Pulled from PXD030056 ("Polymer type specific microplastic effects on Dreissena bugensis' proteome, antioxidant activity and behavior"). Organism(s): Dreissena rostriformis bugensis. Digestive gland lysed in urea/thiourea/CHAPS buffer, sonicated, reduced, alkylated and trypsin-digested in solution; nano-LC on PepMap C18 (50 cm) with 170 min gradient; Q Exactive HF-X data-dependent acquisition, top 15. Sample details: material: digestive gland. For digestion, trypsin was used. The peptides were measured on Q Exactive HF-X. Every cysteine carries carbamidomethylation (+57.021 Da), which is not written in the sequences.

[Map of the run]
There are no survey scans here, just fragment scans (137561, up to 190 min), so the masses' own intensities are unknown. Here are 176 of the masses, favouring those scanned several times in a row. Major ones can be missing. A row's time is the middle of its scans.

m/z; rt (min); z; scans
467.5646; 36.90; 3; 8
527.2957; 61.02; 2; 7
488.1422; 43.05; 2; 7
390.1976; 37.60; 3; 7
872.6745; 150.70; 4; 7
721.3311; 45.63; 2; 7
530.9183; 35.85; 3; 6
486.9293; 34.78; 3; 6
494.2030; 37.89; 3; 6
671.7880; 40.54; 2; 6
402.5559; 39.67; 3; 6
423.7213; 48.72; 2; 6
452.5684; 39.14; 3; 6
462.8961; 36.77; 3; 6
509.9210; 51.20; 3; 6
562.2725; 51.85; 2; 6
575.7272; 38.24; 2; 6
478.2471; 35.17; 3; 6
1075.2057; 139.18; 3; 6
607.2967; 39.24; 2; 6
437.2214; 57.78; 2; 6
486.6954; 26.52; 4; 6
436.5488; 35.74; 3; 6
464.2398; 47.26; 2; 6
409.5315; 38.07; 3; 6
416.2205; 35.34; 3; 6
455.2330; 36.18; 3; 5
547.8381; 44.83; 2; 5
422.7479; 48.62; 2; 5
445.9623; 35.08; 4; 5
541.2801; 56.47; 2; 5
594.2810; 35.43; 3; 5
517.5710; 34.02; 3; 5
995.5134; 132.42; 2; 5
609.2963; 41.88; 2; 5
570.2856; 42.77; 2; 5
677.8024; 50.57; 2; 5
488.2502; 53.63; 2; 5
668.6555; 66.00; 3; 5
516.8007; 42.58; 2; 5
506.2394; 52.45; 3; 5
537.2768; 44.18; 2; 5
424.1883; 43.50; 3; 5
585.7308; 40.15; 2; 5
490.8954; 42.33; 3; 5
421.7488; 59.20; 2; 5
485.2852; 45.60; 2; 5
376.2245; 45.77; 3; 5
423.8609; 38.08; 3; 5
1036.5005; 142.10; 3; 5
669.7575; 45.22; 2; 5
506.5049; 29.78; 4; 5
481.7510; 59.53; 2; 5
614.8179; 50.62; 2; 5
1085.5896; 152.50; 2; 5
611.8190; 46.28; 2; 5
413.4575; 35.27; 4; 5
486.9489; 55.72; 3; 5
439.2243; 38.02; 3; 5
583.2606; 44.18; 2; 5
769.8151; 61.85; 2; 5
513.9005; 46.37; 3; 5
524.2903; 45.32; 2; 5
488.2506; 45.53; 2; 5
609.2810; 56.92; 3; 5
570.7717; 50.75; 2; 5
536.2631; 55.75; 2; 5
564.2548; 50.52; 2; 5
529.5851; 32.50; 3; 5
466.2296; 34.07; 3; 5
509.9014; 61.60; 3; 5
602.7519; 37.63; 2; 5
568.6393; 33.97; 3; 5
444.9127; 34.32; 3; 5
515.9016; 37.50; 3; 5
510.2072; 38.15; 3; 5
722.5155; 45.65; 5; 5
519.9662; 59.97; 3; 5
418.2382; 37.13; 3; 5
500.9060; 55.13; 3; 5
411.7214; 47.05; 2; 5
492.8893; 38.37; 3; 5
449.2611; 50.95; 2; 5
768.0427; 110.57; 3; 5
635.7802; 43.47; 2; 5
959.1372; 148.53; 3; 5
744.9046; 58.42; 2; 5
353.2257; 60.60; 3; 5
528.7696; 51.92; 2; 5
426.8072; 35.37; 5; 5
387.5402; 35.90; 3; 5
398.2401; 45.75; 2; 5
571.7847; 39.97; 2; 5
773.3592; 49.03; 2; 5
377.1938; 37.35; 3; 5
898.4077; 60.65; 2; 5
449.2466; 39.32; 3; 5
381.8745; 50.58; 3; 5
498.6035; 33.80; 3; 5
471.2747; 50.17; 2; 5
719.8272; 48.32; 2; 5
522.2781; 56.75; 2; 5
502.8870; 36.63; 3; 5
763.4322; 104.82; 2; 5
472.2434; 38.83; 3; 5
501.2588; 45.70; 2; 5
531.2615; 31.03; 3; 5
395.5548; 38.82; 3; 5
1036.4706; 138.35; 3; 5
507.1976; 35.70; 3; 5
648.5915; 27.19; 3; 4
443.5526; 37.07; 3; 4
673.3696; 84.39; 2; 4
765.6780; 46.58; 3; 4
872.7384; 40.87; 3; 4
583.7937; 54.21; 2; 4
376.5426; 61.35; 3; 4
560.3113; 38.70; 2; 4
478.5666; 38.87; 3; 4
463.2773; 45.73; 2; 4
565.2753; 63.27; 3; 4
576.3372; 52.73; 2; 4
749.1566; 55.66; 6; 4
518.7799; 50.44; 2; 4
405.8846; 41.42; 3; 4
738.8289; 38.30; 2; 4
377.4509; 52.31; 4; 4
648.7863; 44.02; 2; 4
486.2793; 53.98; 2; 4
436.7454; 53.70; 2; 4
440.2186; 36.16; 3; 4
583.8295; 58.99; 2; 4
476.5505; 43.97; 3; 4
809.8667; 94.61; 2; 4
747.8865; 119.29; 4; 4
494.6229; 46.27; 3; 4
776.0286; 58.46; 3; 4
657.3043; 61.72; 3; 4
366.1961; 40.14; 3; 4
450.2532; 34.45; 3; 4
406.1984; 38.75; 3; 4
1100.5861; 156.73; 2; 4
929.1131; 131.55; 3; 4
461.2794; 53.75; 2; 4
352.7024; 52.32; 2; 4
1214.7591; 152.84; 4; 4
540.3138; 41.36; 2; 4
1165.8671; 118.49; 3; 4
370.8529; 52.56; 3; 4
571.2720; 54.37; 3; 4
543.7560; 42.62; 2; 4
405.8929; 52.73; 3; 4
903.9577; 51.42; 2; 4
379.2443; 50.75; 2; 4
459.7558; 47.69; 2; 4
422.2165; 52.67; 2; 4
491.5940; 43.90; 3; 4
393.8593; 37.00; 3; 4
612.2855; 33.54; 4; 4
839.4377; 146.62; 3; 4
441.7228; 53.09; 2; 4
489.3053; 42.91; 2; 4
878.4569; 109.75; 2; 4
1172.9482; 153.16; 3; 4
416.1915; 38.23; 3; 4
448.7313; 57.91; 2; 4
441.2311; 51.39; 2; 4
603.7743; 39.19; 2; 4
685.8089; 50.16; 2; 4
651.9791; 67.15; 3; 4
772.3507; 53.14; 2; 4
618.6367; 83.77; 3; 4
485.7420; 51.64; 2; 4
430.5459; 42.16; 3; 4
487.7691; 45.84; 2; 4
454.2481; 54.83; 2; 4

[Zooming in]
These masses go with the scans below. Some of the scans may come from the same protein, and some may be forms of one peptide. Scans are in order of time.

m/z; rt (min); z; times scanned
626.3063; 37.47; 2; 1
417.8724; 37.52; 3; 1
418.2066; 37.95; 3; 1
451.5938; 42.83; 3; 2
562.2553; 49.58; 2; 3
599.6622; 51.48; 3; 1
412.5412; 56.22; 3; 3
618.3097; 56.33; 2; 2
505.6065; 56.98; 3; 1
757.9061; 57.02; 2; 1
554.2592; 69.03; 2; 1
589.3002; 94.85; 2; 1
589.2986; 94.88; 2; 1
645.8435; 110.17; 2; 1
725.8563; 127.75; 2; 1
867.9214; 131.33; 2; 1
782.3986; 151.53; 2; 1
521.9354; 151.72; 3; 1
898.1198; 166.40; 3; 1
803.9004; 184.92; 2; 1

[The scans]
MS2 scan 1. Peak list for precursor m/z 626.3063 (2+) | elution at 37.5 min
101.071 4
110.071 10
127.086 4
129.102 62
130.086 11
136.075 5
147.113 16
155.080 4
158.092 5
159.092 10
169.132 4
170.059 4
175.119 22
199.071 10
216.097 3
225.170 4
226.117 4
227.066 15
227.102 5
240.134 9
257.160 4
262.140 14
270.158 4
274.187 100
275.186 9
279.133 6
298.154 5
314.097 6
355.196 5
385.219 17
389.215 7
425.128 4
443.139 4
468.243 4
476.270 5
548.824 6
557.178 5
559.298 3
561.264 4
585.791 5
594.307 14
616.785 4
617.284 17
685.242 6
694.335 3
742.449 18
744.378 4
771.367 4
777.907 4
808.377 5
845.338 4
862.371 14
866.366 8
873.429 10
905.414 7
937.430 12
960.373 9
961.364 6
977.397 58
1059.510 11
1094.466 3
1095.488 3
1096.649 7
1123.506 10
Best candidate: unknown

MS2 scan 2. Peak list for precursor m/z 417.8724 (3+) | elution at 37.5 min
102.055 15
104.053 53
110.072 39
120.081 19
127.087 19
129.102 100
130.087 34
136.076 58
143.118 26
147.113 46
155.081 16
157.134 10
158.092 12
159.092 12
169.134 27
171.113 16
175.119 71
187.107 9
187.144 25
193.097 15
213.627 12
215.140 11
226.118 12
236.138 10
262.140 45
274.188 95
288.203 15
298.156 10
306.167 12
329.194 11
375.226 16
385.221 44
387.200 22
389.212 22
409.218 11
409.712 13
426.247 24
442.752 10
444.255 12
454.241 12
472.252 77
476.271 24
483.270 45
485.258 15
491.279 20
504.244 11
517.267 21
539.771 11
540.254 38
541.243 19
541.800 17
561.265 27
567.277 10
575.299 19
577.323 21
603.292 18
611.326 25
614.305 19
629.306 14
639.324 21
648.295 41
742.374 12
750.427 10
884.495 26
Best candidate: KWENAM[Oxidation]TIDK - secure, 99%
Protein: alpha-L-fucosidase (DPMN_005268, A0A9D4MPY1, Dreissena polymorpha)
Assignments:
  102.055 immonium E
  104.053 immonium M
  129.102 y1-H2O
  130.087 y1-NH3
  147.113 y1
  158.092 b2²⁺
  159.092 immonium W
  262.140 y2
  298.156 b2-NH3
  375.226 y3
  476.271 y4
  540.254 b4-H2O
  541.243 b4-NH3
  629.306 b5
Probable second peptide in the scan: GRDGPGVMGPGPR [z=3] - y1 175.119, y3 329.194, y4 426.247, y5 483.270, y6 614.305, b7 639.324

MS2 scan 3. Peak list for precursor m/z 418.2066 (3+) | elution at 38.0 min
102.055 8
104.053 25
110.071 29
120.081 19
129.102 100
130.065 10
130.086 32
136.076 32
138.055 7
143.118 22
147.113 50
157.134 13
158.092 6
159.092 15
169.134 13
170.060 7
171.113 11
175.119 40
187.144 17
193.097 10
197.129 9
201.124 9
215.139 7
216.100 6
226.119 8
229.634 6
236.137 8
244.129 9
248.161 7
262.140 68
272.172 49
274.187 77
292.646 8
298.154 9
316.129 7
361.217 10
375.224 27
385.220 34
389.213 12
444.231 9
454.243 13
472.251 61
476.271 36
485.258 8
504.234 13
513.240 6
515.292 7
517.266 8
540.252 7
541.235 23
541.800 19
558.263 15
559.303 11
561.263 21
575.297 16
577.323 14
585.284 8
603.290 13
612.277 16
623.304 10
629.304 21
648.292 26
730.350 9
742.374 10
Best candidate: KWENAM[Oxidation]TIDK via the M+1 peak - secure, 99%
Protein: alpha-L-fucosidase (DPMN_005268, A0A9D4MPY1, Dreissena polymorpha)
Assignments:
  102.055 immonium E
  104.053 immonium M
  129.102 y1-H2O
  130.086 y1-NH3
  147.113 y1
  158.092 b2²⁺
  159.092 immonium W
  229.634 y4-H2O²⁺
  244.129 y2-H2O
  262.140 y2
  298.154 b2-NH3
  375.224 y3
  476.271 y4
  540.252 b4-H2O
  541.235 b4-NH3
  558.263 b4
  612.277 b5-NH3
  623.304 y5
  629.304 b5

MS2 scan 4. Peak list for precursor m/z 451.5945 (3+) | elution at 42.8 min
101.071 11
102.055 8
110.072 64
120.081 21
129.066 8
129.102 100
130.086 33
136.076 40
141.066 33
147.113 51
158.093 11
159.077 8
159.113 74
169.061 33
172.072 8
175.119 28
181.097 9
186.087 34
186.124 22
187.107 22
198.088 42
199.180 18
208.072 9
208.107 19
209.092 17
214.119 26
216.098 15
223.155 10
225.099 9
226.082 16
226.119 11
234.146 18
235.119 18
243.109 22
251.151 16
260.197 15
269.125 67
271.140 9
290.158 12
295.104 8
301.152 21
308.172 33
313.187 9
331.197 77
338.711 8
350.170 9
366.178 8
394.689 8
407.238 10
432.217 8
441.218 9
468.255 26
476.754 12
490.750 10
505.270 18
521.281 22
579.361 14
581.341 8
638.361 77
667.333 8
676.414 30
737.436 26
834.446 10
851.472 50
Best candidate: DKHLHSYVILK - probable, 90%
Protein: ADF-H domain-containing protein (DPMN_051335, A0A9D4CIT1, Dreissena polymorpha)
Assignments:
  110.072 immonium H
  129.102 y1-H2O
  130.086 y1-NH3
  136.076 immonium Y
  147.113 y1
  226.119 b2-H2O
  260.197 y2
  432.217 b7-H2O²⁺
  441.218 b7²⁺
  490.750 b8²⁺
Probable second peptide in the scan: ANGASVNVGIHPSK [z=3] - b2 186.087, y2 234.146, b3 243.109, y3 331.197, y4 468.255, y5 581.341, y6 638.361, y8 851.472

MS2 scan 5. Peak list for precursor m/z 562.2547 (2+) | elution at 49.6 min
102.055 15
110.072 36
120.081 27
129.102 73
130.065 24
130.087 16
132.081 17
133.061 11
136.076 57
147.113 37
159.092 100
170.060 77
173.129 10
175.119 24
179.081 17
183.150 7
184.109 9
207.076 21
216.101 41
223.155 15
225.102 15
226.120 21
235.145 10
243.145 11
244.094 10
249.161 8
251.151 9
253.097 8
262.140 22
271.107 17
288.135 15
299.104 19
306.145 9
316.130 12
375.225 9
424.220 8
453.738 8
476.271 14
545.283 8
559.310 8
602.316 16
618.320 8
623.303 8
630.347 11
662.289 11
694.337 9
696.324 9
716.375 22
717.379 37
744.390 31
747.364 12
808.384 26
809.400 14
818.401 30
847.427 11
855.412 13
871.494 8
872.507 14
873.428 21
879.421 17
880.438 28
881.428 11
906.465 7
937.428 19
Against scan 2, the neutral mass is about 128.10 Da lighter. Shared peaks include scan 2's y1, y2, y3 and y4.
Best candidate: WENAM[Oxidation]TIDK - secure, 99%
Protein: alpha-L-fucosidase (DPMN_005268, A0A9D4MPY1, Dreissena polymorpha)
Assignments:
  102.055 immonium E
  129.102 y1-H2O
  130.087 y1-NH3
  147.113 y1
  159.092 immonium W
  262.140 y2
  288.135 a2
  316.130 b2
  375.225 y3
  476.271 y4
  559.310 y5-CH4SO
  623.303 y5
  630.347 y6-CH4SO
  694.337 y6
  744.390 y7-CH4SO
  808.384 y7
  873.428 y8-CH4SO
  937.428 y8

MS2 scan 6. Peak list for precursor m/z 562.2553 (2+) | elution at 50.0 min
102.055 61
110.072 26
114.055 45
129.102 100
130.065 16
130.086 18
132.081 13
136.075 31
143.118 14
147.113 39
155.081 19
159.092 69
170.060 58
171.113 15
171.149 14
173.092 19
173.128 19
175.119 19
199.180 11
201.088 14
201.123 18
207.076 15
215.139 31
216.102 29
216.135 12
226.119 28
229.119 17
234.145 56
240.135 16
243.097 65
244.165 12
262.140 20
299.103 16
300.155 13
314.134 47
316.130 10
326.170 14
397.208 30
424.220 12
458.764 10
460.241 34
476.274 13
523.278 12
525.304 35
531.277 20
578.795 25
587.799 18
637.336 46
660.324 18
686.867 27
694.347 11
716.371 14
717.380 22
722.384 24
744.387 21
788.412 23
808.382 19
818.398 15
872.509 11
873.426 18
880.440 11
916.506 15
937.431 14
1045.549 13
The same precursor as scan 5 and at about the same time. Shared peaks include scan 5's b2, y1, y2, y4, y6, y7 and y8.
Best candidate: WENAM[Oxidation]TIDK - probable, 90%
Protein: alpha-L-fucosidase (DPMN_005268, A0A9D4MPY1, Dreissena polymorpha)
Assignments:
  102.055 immonium E
  129.102 y1-H2O
  130.086 y1-NH3
  147.113 y1
  159.092 immonium W
  262.140 y2
  316.130 b2
  476.274 y4
  694.347 y6
  744.387 y7-CH4SO
  808.382 y7
  937.431 y8

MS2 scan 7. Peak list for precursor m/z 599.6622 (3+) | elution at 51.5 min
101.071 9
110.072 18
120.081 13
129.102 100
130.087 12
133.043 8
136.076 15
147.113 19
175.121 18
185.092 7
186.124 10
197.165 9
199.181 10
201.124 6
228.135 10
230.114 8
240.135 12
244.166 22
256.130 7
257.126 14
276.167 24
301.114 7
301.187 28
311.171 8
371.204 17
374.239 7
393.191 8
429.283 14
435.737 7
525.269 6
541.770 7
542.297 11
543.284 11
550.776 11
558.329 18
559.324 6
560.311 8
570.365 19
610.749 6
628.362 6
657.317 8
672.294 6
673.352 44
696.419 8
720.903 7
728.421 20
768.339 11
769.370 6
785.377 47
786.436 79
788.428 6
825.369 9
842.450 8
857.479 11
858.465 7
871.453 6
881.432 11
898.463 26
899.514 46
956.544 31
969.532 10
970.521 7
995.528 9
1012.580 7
Best candidate: no peptide assigned

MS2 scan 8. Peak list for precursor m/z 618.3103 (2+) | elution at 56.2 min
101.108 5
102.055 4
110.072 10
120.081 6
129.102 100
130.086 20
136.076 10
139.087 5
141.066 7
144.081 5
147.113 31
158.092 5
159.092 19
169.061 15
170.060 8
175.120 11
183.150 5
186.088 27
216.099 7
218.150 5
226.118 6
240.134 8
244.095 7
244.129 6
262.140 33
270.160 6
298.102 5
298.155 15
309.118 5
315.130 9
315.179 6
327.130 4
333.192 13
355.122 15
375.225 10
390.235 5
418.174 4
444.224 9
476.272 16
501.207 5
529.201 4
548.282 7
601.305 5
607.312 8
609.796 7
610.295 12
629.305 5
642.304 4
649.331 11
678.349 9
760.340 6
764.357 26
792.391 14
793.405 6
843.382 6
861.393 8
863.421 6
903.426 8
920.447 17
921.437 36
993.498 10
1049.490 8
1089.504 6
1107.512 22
Relative to scan 2, the neutral mass is about 15.99 Da lighter. The peaks in common include that scan's b5, y1, y2, y3 and y4.
Best candidate: KWENAMTIDK - secure, 99%
Protein: alpha-L-fucosidase (DPMN_005268, A0A9D4MPY1, Dreissena polymorpha)
Assignments:
  101.108 a1
  102.055 immonium E
  129.102 y1-H2O
  130.086 y1-NH3
  147.113 y1
  159.092 immonium W
  216.099 internal EN-CO
  244.095 internal EN
  244.129 y2-H2O
  262.140 y2
  298.155 b2-NH3
  315.179 b2
  375.225 y3
  418.174 internal NAMT
  444.224 b3
  476.272 y4
  501.207 internal WENA
  607.312 y5
  609.796 prec-NH3²⁺
  629.305 b5
  678.349 y6
  760.340 b6
  792.391 y7
  843.382 b7-H2O
  861.393 b7
  903.426 y8-H2O
  921.437 y8
  1089.504 b9
  1107.512 y9
Probable second peptide in the scan: ANEGVDTSQWK [z=2] - b2 186.088, b3 315.130, y2 333.192, y4 548.282, y5 649.331, y6 764.357, y7 863.421, y8 920.447, y9 1049.490

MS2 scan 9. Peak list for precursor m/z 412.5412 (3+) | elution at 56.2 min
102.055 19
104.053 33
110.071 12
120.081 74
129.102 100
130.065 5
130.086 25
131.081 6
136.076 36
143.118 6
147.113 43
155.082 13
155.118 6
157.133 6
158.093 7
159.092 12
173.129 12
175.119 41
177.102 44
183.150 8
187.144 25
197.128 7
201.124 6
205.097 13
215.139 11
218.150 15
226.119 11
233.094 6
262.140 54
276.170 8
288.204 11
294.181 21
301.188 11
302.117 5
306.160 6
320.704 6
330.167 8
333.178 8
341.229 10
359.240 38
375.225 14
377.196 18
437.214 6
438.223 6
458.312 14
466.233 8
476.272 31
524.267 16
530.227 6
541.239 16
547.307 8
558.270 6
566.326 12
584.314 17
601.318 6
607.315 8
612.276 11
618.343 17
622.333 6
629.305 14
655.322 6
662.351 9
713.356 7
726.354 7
The same neutral mass as scan 8, at another charge and at about the same time. The peaks in common include that scan's b5, y1, y2, y3, y4 and y5.
Best candidate: KWENAMTIDK - secure, 99%
Protein: alpha-L-fucosidase (DPMN_005268, A0A9D4MPY1, Dreissena polymorpha)
Assignments:
  102.055 immonium E
  104.053 immonium M
  129.102 y1-H2O
  130.086 y1-NH3
  147.113 y1
  158.093 b2²⁺
  159.092 immonium W
  262.140 y2
  330.167 internal TID
  375.225 y3
  476.272 y4
  541.239 b4-NH3
  558.270 b4
  607.315 y5
  612.276 b5-NH3
  629.305 b5

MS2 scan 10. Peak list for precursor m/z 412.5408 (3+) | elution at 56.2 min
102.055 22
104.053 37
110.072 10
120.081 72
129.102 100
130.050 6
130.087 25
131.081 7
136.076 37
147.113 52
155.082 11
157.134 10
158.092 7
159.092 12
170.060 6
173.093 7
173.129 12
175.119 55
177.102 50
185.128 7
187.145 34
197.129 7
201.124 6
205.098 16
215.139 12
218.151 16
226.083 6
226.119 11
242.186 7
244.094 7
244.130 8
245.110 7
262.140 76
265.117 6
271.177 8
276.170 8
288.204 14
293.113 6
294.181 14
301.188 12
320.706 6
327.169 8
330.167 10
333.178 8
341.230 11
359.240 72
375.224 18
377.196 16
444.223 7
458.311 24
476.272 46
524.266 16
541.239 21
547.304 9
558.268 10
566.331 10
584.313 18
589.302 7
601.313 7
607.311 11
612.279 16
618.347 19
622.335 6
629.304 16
Same precursor as scan 9 and at about the same time. Recurring here: that scan's b2²⁺, b4, b5, y1, y2, y3, y4 and y5.
Best candidate: KWENAMTIDK - secure, 99%
Protein: alpha-L-fucosidase (DPMN_005268, A0A9D4MPY1, Dreissena polymorpha)
Assignments:
  102.055 immonium E
  104.053 immonium M
  129.102 y1-H2O
  130.087 y1-NH3
  147.113 y1
  158.092 b2²⁺
  159.092 immonium W
  244.130 y2-H2O
  245.110 y2-NH3
  262.140 y2
  330.167 internal TID
  375.224 y3
  444.223 b3
  476.272 y4
  541.239 b4-NH3
  558.268 b4
  589.302 y5-H2O
  601.313 a5
  607.311 y5
  612.279 b5-NH3
  629.304 b5

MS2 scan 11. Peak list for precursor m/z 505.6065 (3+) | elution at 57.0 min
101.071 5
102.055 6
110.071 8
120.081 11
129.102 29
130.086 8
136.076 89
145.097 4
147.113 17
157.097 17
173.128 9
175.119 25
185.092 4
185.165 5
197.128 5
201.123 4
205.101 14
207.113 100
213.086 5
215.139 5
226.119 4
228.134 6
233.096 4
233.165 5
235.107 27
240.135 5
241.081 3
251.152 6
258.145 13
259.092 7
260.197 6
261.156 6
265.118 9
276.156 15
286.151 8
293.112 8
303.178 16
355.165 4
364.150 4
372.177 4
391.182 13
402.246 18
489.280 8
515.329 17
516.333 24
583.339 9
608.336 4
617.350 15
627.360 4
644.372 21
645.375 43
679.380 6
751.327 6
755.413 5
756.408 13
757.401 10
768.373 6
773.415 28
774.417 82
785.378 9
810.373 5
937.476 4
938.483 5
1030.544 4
Best candidate: unidentified

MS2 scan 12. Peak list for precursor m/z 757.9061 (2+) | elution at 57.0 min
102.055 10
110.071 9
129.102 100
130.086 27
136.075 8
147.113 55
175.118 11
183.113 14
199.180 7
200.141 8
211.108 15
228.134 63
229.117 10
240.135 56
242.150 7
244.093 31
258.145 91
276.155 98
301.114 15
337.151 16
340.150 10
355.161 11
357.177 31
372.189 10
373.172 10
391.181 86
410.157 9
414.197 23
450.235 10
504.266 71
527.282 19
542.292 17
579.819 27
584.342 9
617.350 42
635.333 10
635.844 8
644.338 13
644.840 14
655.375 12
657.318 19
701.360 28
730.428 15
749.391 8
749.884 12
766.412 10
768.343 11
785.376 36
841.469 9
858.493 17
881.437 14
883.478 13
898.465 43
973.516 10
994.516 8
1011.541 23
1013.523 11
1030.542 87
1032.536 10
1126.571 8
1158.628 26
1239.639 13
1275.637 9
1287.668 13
Best candidate: no peptide assigned

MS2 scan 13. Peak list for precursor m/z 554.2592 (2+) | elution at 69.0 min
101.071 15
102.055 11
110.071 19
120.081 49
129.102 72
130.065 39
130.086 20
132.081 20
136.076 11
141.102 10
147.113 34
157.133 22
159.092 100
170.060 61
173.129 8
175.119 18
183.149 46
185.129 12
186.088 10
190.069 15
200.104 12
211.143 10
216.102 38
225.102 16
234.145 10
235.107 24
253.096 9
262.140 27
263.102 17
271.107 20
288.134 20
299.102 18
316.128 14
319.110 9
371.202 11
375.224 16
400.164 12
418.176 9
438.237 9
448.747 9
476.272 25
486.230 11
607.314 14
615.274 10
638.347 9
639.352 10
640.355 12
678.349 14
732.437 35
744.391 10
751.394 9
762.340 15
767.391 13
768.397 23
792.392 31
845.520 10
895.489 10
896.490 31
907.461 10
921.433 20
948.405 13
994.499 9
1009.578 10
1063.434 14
Relative to scan 5, this peptide measures about 15.99 Da lighter. Shared peaks include that scan's b2, y1, y2, y3 and y4. Shifted by that mass: that scan's y5 to 607.314, y6 to 678.349, y7 to 792.392, y8 to 921.433.
Best candidate: WENAMTIDK - secure, 99%
Protein: alpha-L-fucosidase (DPMN_005268, A0A9D4MPY1, Dreissena polymorpha)
Assignments:
  102.055 immonium E
  129.102 y1-H2O
  130.086 y1-NH3
  147.113 y1
  159.092 immonium W
  262.140 y2
  288.134 a2
  316.128 b2
  375.224 y3
  418.176 internal NAMT
  476.272 y4
  607.314 y5
  678.349 y6
  792.392 y7
  921.433 y8

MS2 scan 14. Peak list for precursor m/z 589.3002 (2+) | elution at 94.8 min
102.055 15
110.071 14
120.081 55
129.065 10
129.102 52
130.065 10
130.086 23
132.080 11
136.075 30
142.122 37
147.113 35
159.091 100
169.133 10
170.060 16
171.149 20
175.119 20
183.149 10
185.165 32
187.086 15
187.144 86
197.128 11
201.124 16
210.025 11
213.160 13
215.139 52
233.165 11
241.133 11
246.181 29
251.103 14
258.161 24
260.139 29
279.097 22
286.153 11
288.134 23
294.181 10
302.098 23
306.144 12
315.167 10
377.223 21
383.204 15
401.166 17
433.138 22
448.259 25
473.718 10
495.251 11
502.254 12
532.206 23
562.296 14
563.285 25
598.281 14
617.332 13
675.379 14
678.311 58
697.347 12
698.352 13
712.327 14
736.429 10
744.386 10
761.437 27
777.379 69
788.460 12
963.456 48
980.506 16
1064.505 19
Best candidate: ITWVDDAMVK - secure, 99%
Protein: ADF-H domain-containing protein (DPMN_051335, A0A9D4CIT1, Dreissena polymorpha)
Assignments:
  129.102 y1-H2O
  130.086 y1-NH3
  147.113 y1
  159.091 immonium W
  187.144 a2
  197.128 b2-H2O
  215.139 b2
  246.181 y2
  258.161 internal WV-CO
  260.139 internal TW-CO
  286.153 internal WV
  288.134 internal TW
  302.098 internal DDA
  377.223 y3
  383.204 b3-H2O
  401.166 internal VDDA
  433.138 internal DDAM
  448.259 y4
  473.718 y8-NH3²⁺
  563.285 y5
  678.311 y6
  712.327 b6-H2O
  777.379 y7
  963.456 y8
  1064.505 y9

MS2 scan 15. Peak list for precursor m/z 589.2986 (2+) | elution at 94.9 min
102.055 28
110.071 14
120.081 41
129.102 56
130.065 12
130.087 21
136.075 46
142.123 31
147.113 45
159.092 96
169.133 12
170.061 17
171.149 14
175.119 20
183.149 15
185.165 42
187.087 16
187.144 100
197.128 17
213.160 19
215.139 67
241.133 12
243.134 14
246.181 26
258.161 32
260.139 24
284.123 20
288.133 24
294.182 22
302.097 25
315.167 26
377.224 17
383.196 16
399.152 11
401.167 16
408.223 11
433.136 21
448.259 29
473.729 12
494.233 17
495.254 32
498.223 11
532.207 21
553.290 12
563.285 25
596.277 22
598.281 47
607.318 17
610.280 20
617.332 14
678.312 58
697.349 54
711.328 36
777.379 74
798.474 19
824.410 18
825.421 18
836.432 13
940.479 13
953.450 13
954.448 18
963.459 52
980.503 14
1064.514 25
The same precursor as scan 14 and at about the same time. The peaks in common include that scan's y2, y3, y4, y5, y6, y7, y8 and y9.
Best candidate: ITWVDDAMVK - secure, 99%
Protein: ADF-H domain-containing protein (DPMN_051335, A0A9D4CIT1, Dreissena polymorpha)
Assignments:
  129.102 y1-H2O
  130.087 y1-NH3
  147.113 y1
  159.092 immonium W
  187.144 a2
  197.128 b2-H2O
  215.139 b2
  246.181 y2
  302.097 internal DDA
  377.224 y3
  401.167 internal VDDA
  433.136 internal DDAM
  448.259 y4
  563.285 y5
  678.312 y6
  777.379 y7
  963.459 y8
  1064.514 y9

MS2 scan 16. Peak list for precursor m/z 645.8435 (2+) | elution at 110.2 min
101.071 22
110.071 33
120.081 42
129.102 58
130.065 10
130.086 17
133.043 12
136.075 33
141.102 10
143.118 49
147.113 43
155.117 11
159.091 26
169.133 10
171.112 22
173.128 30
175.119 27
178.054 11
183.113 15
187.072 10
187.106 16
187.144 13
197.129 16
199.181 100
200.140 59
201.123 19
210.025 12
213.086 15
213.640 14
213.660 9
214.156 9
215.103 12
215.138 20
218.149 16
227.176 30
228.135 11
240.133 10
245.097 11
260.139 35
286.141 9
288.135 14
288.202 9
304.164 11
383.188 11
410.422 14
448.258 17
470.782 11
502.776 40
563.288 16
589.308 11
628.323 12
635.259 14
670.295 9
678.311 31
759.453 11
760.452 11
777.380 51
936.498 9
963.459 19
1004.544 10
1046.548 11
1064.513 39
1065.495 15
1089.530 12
Compared with scan 14, the neutral mass is about 113.09 Da heavier. Shared peaks include that scan's y1, y4, y5, y6, y7, y8 and y9.
Best candidate: LITWVDDAMVK - secure, 99%
Protein: ADF-H domain-containing protein (DPMN_051335, A0A9D4CIT1, Dreissena polymorpha)
Assignments:
  129.102 y1-H2O
  130.086 y1-NH3
  147.113 y1
  159.091 immonium W
  199.181 a2
  227.176 b2
  448.258 y4
  563.288 y5
  678.311 y6
  777.380 y7
  963.459 y8
  1064.513 y9

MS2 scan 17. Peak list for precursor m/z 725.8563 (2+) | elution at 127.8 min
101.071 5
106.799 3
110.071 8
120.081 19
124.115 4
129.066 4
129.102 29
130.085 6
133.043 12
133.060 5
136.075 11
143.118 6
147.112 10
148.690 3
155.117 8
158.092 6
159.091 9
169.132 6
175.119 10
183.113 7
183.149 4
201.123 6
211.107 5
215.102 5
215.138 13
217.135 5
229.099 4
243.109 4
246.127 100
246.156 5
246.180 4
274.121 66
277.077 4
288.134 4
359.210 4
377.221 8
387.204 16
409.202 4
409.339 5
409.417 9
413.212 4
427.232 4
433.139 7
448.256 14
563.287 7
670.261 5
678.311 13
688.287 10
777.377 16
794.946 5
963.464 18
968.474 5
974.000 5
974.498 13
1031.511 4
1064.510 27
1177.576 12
Relative to scan 16, this peptide measures about 160.03 Da heavier. Recurring here: that scan's y1, y4, y5, y6, y7, y8 and y9. Moved by the same mass: that scan's b2 to 387.204 (b3 here).
Best candidate: CLITWVDDAMVK - secure, 99%
Protein: ADF-H domain-containing protein (DPMN_051335, A0A9D4CIT1, Dreissena polymorpha)
Assignments:
  129.102 y1-H2O
  130.085 y1-NH3
  133.043 a1
  147.112 y1
  159.091 immonium W
  215.102 internal VD
  215.138 internal IT
  246.127 a2
  246.180 y2
  274.121 b2
  288.134 internal TW
  359.210 a3
  377.221 y3
  387.204 b3
  433.139 internal DDAM
  448.256 y4
  563.287 y5
  678.311 y6
  777.377 y7
  963.464 y8
  1064.510 y9
  1177.576 y10

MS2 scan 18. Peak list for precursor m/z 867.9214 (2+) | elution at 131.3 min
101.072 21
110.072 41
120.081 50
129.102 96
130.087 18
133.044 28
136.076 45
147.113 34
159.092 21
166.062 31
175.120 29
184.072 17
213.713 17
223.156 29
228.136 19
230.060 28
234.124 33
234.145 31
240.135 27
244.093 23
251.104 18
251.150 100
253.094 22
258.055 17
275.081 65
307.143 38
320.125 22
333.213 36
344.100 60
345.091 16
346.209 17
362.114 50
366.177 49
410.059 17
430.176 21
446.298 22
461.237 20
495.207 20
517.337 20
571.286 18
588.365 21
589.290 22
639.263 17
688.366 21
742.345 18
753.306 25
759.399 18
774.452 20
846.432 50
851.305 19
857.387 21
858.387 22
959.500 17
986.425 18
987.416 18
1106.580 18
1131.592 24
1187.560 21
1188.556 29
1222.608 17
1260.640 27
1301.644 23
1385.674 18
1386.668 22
Best candidate: CNSIEDLEWAAIVSK - secure, 99%
Protein: ADF-H domain-containing protein (DPMN_051335, A0A9D4CIT1, Dreissena polymorpha)
Assignments:
  129.102 y1-H2O
  130.087 y1-NH3
  133.044 a1
  147.113 y1
  159.092 immonium W
  234.145 y2
  258.055 b2-NH3
  275.081 b2
  333.213 y3
  344.100 b3-H2O
  345.091 b3-NH3
  362.114 b3
  446.298 y4
  517.337 y5
  588.365 y6
  774.452 y7
  1260.640 y11

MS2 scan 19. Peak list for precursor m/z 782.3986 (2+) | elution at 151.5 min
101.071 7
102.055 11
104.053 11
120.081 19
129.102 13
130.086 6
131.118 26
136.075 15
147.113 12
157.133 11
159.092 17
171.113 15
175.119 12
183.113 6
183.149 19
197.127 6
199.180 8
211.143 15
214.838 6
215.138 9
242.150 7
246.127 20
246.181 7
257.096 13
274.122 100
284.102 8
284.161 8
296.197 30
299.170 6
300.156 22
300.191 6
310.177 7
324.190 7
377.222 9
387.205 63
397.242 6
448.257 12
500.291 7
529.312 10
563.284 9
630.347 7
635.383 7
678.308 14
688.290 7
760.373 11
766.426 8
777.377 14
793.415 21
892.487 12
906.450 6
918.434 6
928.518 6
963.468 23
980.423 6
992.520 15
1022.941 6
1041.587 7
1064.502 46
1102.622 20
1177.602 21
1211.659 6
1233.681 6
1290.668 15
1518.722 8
Against scan 17, this peptide measures about 113.08 Da heavier. The peaks in common include scan 17's y3, y4, y5, y6, y7, y8, y9 and y10. Moved by the same mass: that scan's b2 to 387.205 (b3 here), b3 to 500.291 (b4 here).
Best candidate: LCLITWVDDAMVK - secure, 99%
Protein: ADF-H domain-containing protein (DPMN_051335, A0A9D4CIT1, Dreissena polymorpha)
Assignments:
  104.053 immonium M
  129.102 y1-H2O
  130.086 y1-NH3
  147.113 y1
  159.092 immonium W
  197.127 internal IT-H2O
  215.138 internal IT
  246.127 a2
  246.181 y2
  274.122 b2
  377.222 y3
  387.205 b3
  448.257 y4
  500.291 b4
  563.284 y5
  678.308 y6
  777.377 y7
  963.468 y8
  1064.502 y9
  1177.602 y10
  1290.668 y11

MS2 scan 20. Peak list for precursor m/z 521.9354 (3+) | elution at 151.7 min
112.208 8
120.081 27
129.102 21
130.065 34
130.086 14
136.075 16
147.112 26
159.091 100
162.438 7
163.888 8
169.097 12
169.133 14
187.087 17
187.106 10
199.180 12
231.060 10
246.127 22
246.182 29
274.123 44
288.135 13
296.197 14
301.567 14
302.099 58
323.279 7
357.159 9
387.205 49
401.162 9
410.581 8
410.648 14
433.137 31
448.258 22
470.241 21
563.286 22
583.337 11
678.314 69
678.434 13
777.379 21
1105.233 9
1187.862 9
The same neutral mass as scan 19, at another charge and at about the same time. The peaks in common include scan 19's b2, b3, y1, y2, y4, y5, y6 and y7.
Best candidate: LCLITWVDDAMVK - secure, 99%
Protein: ADF-H domain-containing protein (DPMN_051335, A0A9D4CIT1, Dreissena polymorpha)
Assignments:
  129.102 y1-H2O
  130.086 y1-NH3
  147.112 y1
  159.091 immonium W
  231.060 internal DD
  246.127 a2
  246.182 y2
  274.123 b2
  288.135 internal TW
  302.099 internal DDA
  387.205 b3
  433.137 internal DDAM
  448.258 y4
  563.286 y5
  678.314 y6
  777.379 y7

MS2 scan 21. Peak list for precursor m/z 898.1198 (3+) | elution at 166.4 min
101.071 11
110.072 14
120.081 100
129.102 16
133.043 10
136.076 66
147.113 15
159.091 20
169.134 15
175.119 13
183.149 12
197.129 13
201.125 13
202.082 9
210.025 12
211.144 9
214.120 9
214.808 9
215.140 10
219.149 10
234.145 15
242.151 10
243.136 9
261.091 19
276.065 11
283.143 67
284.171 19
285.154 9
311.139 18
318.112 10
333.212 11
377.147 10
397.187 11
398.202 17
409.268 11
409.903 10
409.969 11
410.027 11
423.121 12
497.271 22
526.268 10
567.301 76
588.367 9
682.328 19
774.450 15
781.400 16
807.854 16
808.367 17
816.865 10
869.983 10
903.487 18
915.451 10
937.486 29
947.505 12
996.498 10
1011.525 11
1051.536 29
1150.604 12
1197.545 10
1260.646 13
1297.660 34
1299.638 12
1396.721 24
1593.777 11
Best candidate: MEGIAVNLQCNSIEDLEWAAIVSK via the M+2 peak - favoured, 80% / MEGIAVN[Deamidated]LQCNSIEDLEWAAIVSK via the M+1 peak - outside chance, 5%
The extra dalton could be deamidation or an isotope peak.
Protein: ADF-H domain-containing protein (DPMN_051335, A0A9D4CIT1, Dreissena polymorpha)
Assignments (first sequence):
  101.071 immonium Q
  129.102 y1-H2O
  133.043 immonium C(cam)
  147.113 y1
  159.091 immonium W
  215.140 y4-NH3²⁺
  234.145 y2
  261.091 b2
  318.112 b3
  333.212 y3
  588.367 y6
  774.450 y7
  903.487 y8
  1260.646 y11

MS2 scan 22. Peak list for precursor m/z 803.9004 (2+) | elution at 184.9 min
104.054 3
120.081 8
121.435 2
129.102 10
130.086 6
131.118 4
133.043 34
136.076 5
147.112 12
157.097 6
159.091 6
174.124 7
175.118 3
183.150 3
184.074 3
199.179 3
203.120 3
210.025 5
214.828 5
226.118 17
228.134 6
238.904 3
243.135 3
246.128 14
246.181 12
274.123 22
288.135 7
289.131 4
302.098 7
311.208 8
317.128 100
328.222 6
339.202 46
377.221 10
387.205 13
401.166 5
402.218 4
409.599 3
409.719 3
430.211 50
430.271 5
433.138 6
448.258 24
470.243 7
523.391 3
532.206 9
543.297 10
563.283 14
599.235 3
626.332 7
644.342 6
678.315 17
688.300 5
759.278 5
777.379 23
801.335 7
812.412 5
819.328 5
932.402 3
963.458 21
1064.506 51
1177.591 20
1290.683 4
Against scan 20, this peptide measures about 43.00 Da heavier. Shared peaks include that scan's y1, y2, y4, y5, y6 and y7. Shifted by that mass: scan 20's b2 to 317.128, b3 to 430.211.
Best candidate: [Carbamyl]-LCLITWVDDAMVK - probable, 90%
Protein: ADF-H domain-containing protein (DPMN_051335, A0A9D4CIT1, Dreissena polymorpha)
Assignments:
  104.054 immonium M
  129.102 a1
  130.086 y1-NH3
  133.043 immonium C(cam)
  147.112 y1
  157.097 b1
  159.091 immonium W
  246.128 internal CL-CO
  246.181 y2
  274.123 internal CL
  288.135 internal TW
  289.131 a2
  302.098 internal DDA
  317.128 b2
  328.222 internal LIT
  377.221 y3
  387.205 internal CLI
  401.166 internal VDDA
  402.218 a3
  430.211 b3
  433.138 internal DDAM
  448.258 y4
  543.297 b4
  563.283 y5
  626.332 b5-H2O
  644.342 b5
  678.315 y6
  777.379 y7
  812.412 b6-H2O
  963.458 y8
  1064.506 y9
  1177.591 y10
  1290.683 y11

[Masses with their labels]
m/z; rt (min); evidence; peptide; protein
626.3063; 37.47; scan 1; unknown; -
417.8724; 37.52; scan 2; KWENAM[Oxidation]TIDK; alpha-L-fucosidase (A0A9D4MPY1)
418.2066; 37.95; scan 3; KWENAM[Oxidation]TIDK via the M+1 peak; alpha-L-fucosidase (A0A9D4MPY1)
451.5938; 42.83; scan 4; DKHLHSYVILK; ADF-H domain-containing protein (A0A9D4CIT1)
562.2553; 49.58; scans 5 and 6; WENAM[Oxidation]TIDK; alpha-L-fucosidase (A0A9D4MPY1)
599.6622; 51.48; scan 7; unknown; -
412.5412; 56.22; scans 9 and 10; KWENAMTIDK; alpha-L-fucosidase (A0A9D4MPY1)
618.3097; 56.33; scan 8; KWENAMTIDK; alpha-L-fucosidase (A0A9D4MPY1)
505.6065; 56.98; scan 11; unknown; -
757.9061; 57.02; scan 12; unknown; -
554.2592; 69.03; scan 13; WENAMTIDK; alpha-L-fucosidase (A0A9D4MPY1)
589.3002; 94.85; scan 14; ITWVDDAMVK; ADF-H domain-containing protein (A0A9D4CIT1)
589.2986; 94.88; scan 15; ITWVDDAMVK; ADF-H domain-containing protein (A0A9D4CIT1)
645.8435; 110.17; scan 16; LITWVDDAMVK; ADF-H domain-containing protein (A0A9D4CIT1)
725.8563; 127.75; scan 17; CLITWVDDAMVK; ADF-H domain-containing protein (A0A9D4CIT1)
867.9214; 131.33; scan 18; CNSIEDLEWAAIVSK; ADF-H domain-containing protein (A0A9D4CIT1)
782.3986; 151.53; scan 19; LCLITWVDDAMVK; ADF-H domain-containing protein (A0A9D4CIT1)
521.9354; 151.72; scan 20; LCLITWVDDAMVK; ADF-H domain-containing protein (A0A9D4CIT1)
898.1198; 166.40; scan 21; MEGIAVNLQCNSIEDLEWAAIVSK via the M+2 peak (uncertain); ADF-H domain-containing protein (A0A9D4CIT1)
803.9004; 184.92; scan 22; [Carbamyl]-LCLITWVDDAMVK; ADF-H domain-containing protein (A0A9D4CIT1)

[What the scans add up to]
- Scans 2, 3, 5, 6, 8, 9, 10 and 13: 2 peptides of alpha-L-fucosidase (DPMN_005268, A0A9D4MPY1, Dreissena polymorpha). These scans cover residues 265-274 of its 302 residues.
- Scans 4, 14, 15, 16, 17, 18, 19, 20, 21 and 22: 7 peptides of ADF-H domain-containing protein (DPMN_051335, A0A9D4CIT1, Dreissena polymorpha). These scans cover residues 20-30, 85-97 and 115-138 of its 144 residues.